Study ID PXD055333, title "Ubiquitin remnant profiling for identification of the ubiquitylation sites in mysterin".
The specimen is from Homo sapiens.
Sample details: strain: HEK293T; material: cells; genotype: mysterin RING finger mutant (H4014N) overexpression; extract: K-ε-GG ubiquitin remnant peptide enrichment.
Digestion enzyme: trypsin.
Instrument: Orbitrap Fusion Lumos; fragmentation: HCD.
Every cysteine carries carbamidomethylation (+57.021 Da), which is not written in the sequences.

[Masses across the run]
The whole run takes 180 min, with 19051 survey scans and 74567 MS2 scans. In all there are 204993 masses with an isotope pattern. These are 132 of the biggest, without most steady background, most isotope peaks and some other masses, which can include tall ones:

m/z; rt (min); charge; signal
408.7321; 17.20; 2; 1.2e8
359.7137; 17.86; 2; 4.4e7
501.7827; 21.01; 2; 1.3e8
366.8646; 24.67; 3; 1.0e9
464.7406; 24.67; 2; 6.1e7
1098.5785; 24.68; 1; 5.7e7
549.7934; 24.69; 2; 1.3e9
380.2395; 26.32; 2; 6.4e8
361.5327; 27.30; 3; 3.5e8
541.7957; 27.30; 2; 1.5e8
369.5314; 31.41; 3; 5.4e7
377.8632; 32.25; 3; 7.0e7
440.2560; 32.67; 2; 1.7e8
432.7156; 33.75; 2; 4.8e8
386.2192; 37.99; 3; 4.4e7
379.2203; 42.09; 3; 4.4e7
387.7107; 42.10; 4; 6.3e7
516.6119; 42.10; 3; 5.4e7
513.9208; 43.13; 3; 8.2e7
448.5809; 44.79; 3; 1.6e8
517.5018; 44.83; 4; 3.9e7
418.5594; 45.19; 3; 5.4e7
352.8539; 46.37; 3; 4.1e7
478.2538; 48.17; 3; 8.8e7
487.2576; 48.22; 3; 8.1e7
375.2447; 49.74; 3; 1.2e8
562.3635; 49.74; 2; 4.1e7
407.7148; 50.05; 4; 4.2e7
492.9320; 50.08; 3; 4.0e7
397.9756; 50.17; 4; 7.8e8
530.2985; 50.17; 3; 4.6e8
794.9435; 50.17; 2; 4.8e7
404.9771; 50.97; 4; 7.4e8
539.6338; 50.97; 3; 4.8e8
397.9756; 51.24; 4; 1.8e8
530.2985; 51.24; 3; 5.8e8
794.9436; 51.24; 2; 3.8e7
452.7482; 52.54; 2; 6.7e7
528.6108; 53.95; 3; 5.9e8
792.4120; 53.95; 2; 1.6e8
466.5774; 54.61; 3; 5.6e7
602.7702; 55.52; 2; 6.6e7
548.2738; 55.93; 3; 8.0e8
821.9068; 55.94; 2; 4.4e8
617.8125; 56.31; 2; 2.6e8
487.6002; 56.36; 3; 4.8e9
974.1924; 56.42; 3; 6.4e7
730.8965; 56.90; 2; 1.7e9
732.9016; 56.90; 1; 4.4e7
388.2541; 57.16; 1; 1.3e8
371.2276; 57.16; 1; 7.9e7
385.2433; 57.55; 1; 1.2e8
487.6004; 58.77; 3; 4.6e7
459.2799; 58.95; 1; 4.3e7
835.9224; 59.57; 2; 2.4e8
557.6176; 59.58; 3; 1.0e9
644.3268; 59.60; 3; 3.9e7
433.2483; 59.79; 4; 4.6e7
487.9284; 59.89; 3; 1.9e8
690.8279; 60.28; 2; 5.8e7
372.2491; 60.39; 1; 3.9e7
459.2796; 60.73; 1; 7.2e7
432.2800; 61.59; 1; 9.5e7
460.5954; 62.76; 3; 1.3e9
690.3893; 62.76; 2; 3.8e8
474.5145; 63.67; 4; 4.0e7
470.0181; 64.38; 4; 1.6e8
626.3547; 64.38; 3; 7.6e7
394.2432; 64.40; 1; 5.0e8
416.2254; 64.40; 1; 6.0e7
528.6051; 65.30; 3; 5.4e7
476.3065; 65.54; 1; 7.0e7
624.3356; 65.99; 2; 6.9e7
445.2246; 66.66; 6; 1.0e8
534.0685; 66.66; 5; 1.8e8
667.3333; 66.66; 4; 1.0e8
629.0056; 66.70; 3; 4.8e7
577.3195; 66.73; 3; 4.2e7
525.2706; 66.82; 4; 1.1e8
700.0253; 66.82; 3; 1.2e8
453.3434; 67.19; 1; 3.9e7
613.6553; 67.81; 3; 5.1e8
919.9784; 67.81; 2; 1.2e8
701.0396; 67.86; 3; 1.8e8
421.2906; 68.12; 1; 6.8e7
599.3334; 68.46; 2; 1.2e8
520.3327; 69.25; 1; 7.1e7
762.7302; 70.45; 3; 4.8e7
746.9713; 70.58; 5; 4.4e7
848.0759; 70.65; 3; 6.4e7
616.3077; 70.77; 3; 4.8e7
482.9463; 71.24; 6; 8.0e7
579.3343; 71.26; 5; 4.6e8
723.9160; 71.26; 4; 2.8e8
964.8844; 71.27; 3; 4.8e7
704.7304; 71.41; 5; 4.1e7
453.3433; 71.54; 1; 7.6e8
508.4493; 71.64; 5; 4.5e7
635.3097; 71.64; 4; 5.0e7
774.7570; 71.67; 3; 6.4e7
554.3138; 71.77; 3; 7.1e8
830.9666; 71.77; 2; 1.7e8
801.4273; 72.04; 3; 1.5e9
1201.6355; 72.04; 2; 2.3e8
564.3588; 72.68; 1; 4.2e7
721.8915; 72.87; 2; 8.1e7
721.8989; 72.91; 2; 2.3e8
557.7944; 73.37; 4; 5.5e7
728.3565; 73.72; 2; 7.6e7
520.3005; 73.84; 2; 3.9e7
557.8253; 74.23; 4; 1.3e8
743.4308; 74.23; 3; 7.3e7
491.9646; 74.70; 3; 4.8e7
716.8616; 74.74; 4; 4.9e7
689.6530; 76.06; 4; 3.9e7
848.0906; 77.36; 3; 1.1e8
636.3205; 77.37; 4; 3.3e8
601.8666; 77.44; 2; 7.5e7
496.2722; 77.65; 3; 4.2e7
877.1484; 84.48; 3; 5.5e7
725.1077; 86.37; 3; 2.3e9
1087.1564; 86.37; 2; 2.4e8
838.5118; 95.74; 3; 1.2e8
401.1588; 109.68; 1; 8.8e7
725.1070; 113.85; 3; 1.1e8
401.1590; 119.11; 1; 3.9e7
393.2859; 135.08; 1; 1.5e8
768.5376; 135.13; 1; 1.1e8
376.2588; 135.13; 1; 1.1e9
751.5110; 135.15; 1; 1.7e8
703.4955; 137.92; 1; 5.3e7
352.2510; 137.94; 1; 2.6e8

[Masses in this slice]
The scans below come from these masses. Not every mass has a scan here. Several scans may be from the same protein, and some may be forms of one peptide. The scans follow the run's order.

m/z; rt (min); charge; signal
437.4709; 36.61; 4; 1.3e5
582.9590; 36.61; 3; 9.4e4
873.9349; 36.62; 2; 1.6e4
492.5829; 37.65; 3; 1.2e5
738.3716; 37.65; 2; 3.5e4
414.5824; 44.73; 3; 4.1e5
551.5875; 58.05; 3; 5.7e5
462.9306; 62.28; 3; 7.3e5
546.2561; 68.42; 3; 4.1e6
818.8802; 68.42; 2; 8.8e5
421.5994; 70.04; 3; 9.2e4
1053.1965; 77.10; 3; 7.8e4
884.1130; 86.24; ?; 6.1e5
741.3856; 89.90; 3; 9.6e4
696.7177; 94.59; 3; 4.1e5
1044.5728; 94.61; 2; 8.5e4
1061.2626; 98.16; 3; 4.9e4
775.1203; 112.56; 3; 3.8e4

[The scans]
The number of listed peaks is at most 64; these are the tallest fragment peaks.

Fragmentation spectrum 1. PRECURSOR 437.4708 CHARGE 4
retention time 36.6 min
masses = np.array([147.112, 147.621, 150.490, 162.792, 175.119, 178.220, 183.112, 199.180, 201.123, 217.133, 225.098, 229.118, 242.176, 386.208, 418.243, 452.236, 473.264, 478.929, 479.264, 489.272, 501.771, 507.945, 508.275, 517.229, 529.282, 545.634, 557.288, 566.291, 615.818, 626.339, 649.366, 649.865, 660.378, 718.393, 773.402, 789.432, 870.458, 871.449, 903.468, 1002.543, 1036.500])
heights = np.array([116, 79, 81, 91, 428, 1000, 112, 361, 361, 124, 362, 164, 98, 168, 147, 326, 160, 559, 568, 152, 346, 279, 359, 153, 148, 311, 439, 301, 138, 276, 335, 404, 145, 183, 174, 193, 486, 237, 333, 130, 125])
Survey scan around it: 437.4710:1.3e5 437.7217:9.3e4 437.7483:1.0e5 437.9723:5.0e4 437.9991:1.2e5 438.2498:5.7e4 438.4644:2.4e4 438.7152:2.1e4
Assignment: VGGTSDVEVNEK[+114.0429]KDR
Confidence in the match: 0.90
Competing matches: VGGTSDVEVNEKK[+114.0429]DR - 0.10
Fragment matches, assuming the first:
| m/z | ion |
|---|---|
| 175.119 | y1 |
| 386.208 | y5-H2O(2+) |
| 418.243 | y3 |
| 452.236 | y6(2+) |
| 501.771 | y7(2+) |
| 517.229 | b6 |
| 557.288 | y8-H2O(2+) |
| 566.291 | y8(2+) |
| 615.818 | y9(2+) |
| 660.378 | y4 |
| 789.432 | y5 |
| 903.468 | y6 |
| 1002.543 | y7 |

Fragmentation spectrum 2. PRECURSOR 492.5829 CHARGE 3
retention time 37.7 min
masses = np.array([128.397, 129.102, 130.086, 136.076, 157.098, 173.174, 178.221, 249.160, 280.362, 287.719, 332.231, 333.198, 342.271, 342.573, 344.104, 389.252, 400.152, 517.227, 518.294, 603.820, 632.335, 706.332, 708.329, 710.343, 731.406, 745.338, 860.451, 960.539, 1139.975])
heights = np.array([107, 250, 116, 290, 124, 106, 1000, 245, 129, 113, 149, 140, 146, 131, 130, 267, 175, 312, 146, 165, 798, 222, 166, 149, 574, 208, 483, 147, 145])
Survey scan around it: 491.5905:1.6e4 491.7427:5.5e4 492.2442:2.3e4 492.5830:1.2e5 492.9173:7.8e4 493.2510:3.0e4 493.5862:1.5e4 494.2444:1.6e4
Against scan 1, this peptide measures about 271.13 Da lighter. Shared peaks include that scan's b6. Shifted by that mass: that scan's y4 to 389.252 (y2 here), y5 to 518.294 (y3 here), y6 to 632.335 (y4 here), y7 to 731.406 (y5 here).
Assignment: VGGTSDVEVNEK[+114.0429]K
Confidence in the match: 0.99
Fragment matches:
| m/z | ion |
|---|---|
| 129.102 | a2 |
| 130.086 | y1-NH3 |
| 157.098 | b2 |
| 389.252 | y2 |
| 517.227 | b6 |
| 518.294 | y3 |
| 632.335 | y4 |
| 731.406 | y5 |
| 745.338 | b8 |
| 860.451 | y6 |

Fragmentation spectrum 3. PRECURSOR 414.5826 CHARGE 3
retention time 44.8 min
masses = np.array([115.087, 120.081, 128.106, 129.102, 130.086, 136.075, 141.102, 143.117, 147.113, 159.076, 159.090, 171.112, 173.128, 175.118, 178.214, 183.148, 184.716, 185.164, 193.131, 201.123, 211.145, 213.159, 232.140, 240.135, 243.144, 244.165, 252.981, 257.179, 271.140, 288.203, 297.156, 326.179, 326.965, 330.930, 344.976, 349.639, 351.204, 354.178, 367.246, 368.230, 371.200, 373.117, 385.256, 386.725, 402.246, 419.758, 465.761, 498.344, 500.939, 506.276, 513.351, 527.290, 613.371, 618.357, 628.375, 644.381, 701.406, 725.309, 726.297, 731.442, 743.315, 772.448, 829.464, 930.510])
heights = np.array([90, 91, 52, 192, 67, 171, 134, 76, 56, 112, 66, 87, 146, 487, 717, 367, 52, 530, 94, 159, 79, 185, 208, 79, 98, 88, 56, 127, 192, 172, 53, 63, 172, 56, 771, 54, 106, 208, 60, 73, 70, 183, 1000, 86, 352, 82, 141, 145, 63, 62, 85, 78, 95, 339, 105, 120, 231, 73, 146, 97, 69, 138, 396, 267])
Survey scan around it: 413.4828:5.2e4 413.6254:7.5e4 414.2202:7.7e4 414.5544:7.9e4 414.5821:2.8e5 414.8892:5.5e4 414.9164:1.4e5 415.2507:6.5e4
Assignment: VLVTGAGK[+114.0429]GIGR
Confidence in the match: 0.99
Fragment matches:
| m/z | ion |
|---|---|
| 175.118 | y1 |
| 185.164 | a2 |
| 213.159 | b2 |
| 232.140 | y2 |
| 351.204 | y6(2+) |
| 371.200 | internal AGK[+114.0429] |
| 386.725 | y7(2+) |
| 402.246 | y4 |
| 465.761 | y9(2+) |
| 644.381 | y5 |
| 701.406 | y6 |
| 772.448 | y7 |
| 829.464 | y8 |
| 930.510 | y9 |

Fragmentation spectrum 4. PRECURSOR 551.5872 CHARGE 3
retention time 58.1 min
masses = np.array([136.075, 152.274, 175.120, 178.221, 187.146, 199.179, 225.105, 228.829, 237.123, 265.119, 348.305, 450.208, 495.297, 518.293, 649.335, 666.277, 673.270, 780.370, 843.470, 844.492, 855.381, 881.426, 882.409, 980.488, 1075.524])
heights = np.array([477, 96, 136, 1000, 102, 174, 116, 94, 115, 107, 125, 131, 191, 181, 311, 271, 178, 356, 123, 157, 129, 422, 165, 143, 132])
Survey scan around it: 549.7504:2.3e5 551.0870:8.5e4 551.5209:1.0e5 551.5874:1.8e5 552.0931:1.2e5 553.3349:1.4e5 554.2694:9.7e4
Assignment: YTFNM[+15.9949]VTMMK[+114.0429]EK
Confidence in the match: 0.90
Competing matches: YTFNM[+15.9949]VTMMKEK[+114.0429] - 0.10
Fragment matches, assuming the first:
| m/z | ion |
|---|---|
| 136.075 | imm(Y) |
| 237.123 | a2 |
| 265.119 | b2 |
| 518.293 | y3 |
| 649.335 | y4 |
| 673.270 | b5 |
| 780.370 | y5 |
| 855.381 | b7-H2O |
| 881.426 | y6 |
| 980.488 | y7 |

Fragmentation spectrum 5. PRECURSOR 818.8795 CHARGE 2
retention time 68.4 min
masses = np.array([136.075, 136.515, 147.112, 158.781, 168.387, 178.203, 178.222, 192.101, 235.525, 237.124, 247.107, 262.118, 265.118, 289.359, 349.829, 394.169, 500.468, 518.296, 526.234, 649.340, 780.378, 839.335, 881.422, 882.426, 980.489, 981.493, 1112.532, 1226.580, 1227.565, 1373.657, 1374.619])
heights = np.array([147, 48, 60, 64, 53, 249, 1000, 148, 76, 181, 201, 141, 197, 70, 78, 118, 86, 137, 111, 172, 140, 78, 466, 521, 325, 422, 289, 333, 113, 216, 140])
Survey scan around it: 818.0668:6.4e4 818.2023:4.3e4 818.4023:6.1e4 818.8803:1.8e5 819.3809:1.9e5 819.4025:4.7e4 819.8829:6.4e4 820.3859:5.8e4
Against scan 4, the neutral mass is about 16.00 Da lighter. Shared peaks include that scan's b2, y3, y4, y5, y6 and y7.
Assignment: YTFNMVTMMK[+114.0429]EK
Confidence in the match: 0.99
Fragment matches:
| m/z | ion |
|---|---|
| 136.075 | imm(Y) |
| 147.112 | y1 |
| 237.124 | a2 |
| 247.107 | b2-H2O |
| 265.118 | b2 |
| 394.169 | b3-H2O |
| 518.296 | y3 |
| 526.234 | b4 |
| 649.340 | y4 |
| 780.378 | y5 |
| 881.422 | y6 |
| 882.426 | y6 13C |
| 980.489 | y7 |

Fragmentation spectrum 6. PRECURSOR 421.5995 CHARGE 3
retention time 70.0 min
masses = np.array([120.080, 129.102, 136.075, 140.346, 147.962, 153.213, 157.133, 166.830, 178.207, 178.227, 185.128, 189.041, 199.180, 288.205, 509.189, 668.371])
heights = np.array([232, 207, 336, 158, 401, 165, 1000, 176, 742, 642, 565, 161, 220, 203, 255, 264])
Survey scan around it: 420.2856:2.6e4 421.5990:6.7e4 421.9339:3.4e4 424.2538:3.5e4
Assignment: ALALLLSVHTPK
Confidence in the match: 0.60
Fragment matches:
| m/z | ion |
|---|---|
| 129.102 | y1-H2O |
| 157.133 | a2 |
| 185.128 | b2 |
| 668.371 | y6 |

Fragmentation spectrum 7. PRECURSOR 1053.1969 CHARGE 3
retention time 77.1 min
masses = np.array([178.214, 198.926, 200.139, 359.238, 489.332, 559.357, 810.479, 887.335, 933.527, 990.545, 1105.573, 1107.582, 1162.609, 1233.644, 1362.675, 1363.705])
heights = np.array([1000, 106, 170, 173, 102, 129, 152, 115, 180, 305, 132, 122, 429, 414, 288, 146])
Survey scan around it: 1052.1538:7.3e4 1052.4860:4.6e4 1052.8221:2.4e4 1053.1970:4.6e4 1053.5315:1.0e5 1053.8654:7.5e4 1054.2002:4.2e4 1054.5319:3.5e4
Assignment: NIGAK[+114.0429]LVQDVANNTNEEAGDGTTTATVLAR
Confidence in the match: 0.90
Fragment matches:
| m/z | ion |
|---|---|
| 200.139 | a2 |
| 359.238 | y3 |
| 559.357 | y5 |
| 810.479 | b7 |
| 933.527 | y9 |
| 990.545 | y10 |
| 1105.573 | y11 |
| 1162.609 | y12 |
| 1233.644 | y13 |
| 1362.675 | y14 |

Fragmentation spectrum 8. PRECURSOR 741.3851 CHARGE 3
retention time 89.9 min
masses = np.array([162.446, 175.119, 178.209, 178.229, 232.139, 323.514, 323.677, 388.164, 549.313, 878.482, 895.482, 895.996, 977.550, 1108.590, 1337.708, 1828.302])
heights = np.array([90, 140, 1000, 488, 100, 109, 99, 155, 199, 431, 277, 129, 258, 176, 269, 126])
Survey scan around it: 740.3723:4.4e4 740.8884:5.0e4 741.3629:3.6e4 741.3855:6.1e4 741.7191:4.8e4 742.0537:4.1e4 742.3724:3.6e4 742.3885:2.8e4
Assignment: FGGGNPELLTQMVSK[+114.0429]GFLGR
Confidence in the match: 0.90
Fragment matches:
| m/z | ion |
|---|---|
| 175.119 | y1 |
| 232.139 | y2 |
| 549.313 | y5 |
| 878.482 | y7 |
| 895.482 | y15(2+) |
| 977.550 | y8 |
| 1108.590 | y9 |

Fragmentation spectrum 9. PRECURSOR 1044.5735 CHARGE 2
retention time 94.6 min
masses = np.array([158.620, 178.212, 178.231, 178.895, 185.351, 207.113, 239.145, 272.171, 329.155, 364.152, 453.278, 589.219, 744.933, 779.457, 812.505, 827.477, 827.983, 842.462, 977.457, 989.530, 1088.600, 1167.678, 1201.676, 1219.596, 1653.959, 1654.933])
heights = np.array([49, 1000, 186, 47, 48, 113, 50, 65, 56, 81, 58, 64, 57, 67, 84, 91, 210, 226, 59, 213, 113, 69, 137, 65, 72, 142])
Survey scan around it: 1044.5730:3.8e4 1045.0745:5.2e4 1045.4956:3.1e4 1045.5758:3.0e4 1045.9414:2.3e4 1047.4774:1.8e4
Assignment: SFEAPIK[+114.0429]LVFPQDLLEK
Confidence in the match: 0.90
Fragment matches:
| m/z | ion |
|---|---|
| 207.113 | a2 |
| 364.152 | b3 |
| 812.505 | internal PIK[+114.0429]LVF |
| 827.477 | y13(2+) |
| 842.462 | y7 |
| 989.530 | y8 |
| 1088.600 | y9 |
| 1201.676 | y10 |
| 1653.959 | y13 |

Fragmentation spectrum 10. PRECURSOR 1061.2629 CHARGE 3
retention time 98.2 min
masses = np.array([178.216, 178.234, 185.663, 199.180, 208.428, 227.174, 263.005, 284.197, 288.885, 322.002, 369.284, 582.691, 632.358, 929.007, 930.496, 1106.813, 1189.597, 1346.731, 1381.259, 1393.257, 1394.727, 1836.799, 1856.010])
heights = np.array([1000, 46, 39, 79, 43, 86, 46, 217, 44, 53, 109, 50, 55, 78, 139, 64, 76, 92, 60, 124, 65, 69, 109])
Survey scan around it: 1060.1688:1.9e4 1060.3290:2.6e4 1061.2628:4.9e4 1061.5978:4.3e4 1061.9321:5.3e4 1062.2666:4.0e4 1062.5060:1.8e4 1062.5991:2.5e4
Assignment: ILGIPVIVTEQYPK[+114.0429]GLGSTVQEIDLTGVK
Confidence in the match: 0.60
Fragment matches:
| m/z | ion |
|---|---|
| 199.180 | a2 |
| 227.174 | b2 |
| 284.197 | b3 |
| 632.358 | y6 |
| 1346.731 | y13 |
| 1381.259 | b25-NH3(2+) |
| 1393.257 | y25(2+) |
| 1856.010 | y17 |

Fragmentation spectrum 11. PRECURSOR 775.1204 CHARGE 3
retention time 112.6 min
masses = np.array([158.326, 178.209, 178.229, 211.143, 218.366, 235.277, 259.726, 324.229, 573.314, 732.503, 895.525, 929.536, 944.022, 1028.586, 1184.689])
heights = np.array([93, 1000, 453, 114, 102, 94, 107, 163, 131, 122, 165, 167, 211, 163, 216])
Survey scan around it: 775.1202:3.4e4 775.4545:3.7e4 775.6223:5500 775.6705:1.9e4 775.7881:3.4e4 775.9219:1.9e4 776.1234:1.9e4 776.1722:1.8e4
Assignment: LPLLPVDFLMGVVAK[+114.0429]EQIVK
Confidence in the match: 0.85
Fragment matches:
| m/z | ion |
|---|---|
| 211.143 | b2 |
| 324.229 | b3 |
| 895.525 | b8 |
| 929.536 | y7 |
| 944.022 | y16(2+) |
| 1184.689 | y10 |

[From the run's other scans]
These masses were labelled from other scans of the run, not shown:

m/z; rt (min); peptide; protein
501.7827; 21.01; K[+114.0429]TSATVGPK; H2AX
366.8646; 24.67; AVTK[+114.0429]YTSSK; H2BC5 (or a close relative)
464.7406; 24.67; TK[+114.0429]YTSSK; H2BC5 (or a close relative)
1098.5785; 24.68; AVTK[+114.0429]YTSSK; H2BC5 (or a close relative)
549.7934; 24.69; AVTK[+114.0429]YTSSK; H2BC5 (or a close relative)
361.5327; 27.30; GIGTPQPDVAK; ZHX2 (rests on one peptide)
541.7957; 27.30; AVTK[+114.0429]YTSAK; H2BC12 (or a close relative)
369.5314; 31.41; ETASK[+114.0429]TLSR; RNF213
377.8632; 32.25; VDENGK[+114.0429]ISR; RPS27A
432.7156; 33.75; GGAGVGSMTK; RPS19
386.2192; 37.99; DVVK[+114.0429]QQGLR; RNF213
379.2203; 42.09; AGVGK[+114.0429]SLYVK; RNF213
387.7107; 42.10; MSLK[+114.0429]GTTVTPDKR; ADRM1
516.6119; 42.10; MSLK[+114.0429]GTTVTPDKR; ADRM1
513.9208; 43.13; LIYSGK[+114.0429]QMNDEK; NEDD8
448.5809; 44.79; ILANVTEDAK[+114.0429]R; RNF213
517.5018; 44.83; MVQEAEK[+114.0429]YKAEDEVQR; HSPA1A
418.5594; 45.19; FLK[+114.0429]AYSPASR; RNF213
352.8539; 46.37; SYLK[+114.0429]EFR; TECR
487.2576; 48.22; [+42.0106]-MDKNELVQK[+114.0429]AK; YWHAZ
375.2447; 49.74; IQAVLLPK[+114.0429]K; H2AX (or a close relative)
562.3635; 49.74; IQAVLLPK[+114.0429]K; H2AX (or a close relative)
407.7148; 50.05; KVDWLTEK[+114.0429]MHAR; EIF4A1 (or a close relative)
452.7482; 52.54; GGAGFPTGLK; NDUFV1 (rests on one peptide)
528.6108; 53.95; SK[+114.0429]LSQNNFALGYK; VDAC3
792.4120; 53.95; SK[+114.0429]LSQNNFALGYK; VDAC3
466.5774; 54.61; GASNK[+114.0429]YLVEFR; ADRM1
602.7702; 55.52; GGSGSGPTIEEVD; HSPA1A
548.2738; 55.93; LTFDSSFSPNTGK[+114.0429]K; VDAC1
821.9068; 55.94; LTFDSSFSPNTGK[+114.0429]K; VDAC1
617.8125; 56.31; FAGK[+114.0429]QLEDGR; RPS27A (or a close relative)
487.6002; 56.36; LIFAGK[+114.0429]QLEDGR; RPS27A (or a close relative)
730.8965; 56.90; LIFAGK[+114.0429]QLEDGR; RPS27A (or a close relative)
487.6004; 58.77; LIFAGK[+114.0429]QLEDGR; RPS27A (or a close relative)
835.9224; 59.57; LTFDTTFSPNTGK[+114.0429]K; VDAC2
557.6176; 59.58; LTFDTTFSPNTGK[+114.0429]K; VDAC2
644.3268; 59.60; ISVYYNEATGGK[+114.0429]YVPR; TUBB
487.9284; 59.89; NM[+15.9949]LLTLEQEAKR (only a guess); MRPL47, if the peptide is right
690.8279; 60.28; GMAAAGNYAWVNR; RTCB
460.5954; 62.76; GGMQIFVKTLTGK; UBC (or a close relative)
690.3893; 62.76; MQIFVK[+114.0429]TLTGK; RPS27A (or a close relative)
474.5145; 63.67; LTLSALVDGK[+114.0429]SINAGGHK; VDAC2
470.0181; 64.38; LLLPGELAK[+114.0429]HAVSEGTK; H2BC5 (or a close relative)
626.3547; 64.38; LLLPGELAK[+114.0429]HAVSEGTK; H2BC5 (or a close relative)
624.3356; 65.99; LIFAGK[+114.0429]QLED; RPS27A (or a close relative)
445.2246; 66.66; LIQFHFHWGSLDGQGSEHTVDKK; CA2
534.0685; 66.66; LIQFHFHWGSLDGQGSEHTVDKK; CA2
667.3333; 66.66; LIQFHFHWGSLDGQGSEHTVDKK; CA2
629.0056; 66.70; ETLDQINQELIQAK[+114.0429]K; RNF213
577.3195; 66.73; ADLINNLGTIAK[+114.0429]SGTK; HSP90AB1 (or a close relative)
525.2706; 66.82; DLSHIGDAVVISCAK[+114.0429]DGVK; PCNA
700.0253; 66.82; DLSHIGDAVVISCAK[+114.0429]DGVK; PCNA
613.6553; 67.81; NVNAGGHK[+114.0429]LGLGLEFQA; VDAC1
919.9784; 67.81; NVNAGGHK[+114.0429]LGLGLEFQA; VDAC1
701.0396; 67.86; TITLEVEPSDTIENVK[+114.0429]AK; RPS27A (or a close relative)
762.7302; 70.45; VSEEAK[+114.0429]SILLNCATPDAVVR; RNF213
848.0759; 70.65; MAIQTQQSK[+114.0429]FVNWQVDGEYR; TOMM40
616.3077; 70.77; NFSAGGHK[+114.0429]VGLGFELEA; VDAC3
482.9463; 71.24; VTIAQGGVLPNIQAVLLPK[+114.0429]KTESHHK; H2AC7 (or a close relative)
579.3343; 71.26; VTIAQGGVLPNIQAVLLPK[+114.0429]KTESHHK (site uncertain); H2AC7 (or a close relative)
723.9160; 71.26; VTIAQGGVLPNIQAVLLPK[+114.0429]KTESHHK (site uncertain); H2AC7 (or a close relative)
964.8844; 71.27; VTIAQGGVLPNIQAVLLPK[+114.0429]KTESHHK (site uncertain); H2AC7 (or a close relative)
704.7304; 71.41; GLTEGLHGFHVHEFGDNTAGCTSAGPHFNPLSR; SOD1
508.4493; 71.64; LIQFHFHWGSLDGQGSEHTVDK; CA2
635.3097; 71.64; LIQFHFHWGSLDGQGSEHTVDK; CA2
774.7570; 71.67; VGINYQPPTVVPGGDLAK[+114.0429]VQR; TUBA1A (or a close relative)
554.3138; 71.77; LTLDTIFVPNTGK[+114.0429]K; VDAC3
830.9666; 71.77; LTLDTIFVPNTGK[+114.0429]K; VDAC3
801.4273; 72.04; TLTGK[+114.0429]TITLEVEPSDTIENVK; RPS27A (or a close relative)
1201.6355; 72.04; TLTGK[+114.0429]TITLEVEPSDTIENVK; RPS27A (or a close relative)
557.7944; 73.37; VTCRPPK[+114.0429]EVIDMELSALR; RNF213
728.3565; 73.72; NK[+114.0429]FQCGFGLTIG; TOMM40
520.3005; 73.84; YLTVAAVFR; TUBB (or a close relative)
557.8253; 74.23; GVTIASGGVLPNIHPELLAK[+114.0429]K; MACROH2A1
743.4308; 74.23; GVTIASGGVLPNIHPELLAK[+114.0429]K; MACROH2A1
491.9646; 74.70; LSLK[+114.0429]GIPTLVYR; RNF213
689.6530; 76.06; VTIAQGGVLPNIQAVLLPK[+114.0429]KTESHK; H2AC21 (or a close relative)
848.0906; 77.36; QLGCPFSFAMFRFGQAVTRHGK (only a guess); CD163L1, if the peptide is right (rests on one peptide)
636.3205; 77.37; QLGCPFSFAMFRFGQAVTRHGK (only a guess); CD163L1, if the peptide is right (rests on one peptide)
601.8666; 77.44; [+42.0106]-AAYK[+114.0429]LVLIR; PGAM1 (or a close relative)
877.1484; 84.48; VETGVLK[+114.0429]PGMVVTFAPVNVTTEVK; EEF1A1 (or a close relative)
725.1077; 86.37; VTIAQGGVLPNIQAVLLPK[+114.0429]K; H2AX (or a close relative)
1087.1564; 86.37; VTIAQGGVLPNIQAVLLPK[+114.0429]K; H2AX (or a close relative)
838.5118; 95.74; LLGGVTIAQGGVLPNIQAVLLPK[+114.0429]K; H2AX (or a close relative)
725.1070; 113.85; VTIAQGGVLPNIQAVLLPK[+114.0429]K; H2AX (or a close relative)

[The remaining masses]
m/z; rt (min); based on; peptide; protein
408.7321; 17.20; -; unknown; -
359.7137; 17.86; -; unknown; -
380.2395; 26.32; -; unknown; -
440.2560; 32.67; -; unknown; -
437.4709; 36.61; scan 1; VGGTSDVEVNEK[+114.0429]KDR (site uncertain); HSPD1
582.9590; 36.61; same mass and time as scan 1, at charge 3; VGGTSDVEVNEK[+114.0429]KDR (site uncertain); HSPD1
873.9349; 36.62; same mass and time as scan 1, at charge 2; VGGTSDVEVNEK[+114.0429]KDR (site uncertain); HSPD1
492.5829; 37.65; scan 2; VGGTSDVEVNEK[+114.0429]K; HSPD1
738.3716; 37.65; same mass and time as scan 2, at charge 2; VGGTSDVEVNEK[+114.0429]K; HSPD1
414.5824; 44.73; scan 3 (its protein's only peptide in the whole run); VLVTGAGK[+114.0429]GIGR; DCXR (rests on one peptide)
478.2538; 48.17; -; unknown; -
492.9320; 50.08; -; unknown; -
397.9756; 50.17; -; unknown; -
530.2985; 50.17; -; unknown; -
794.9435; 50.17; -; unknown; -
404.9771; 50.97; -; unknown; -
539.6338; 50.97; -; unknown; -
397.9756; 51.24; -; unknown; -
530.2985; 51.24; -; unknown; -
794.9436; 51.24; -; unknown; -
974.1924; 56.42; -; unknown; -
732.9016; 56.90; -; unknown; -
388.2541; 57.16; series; probably an ethoxylated polymer, in a series 44.026 Da apart in neutral mass; -
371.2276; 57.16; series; probably an ethoxylated polymer, in a series 44.026 Da apart in neutral mass; -
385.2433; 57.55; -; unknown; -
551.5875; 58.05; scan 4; YTFNM[+15.9949]VTMMK[+114.0429]EK (site uncertain); USP34
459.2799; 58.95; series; probably an ethoxylated polymer, in a series 44.026 Da apart in neutral mass; -
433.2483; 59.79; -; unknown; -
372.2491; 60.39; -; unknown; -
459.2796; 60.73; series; probably an ethoxylated polymer, in a series 44.026 Da apart in neutral mass; -
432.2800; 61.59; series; probably an ethoxylated polymer, in a series 44.026 Da apart in neutral mass; -
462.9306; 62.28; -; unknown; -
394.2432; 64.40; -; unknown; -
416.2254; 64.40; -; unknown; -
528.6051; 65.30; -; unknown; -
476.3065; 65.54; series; probably an ethoxylated polymer, in a series 44.026 Da apart in neutral mass; -
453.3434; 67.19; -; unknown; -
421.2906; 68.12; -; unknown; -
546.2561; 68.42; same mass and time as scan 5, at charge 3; YTFNMVTMMK[+114.0429]EK; USP34
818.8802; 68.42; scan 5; YTFNMVTMMK[+114.0429]EK; USP34
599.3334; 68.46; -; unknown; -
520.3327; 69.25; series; probably an ethoxylated polymer, in a series 44.026 Da apart in neutral mass; -
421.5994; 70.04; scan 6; ALALLLSVHTPK (uncertain); USP34, if the peptide is right
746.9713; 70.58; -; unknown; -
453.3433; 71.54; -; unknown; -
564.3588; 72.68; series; probably an ethoxylated polymer, in a series 44.026 Da apart in neutral mass; -
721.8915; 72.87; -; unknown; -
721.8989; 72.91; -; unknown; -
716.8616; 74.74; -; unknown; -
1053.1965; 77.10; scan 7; NIGAK[+114.0429]LVQDVANNTNEEAGDGTTTATVLAR; HSPD1
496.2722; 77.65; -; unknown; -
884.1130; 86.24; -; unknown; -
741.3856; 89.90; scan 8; FGGGNPELLTQMVSK[+114.0429]GFLGR; HADHA
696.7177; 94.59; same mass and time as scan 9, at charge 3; SFEAPIK[+114.0429]LVFPQDLLEK; HM13
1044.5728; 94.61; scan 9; SFEAPIK[+114.0429]LVFPQDLLEK; HM13
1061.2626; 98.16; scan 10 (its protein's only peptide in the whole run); ILGIPVIVTEQYPK[+114.0429]GLGSTVQEIDLTGVK (uncertain); ISOC1, if the peptide is right (rests on one peptide)
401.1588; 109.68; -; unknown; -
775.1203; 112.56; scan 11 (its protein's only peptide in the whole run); LPLLPVDFLMGVVAK[+114.0429]EQIVK; KLHL8 (rests on one peptide)
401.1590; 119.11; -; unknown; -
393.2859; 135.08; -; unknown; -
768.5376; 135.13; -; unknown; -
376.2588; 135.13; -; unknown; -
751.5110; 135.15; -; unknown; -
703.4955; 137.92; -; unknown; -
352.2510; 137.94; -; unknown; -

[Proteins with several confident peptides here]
- Scans 1, 2 and 7: 3 peptides of 60 kDa heat shock protein, mitochondrial (HSPD1, P10809). These scans cover residues 92-121 and 406-420 of its 573 residues.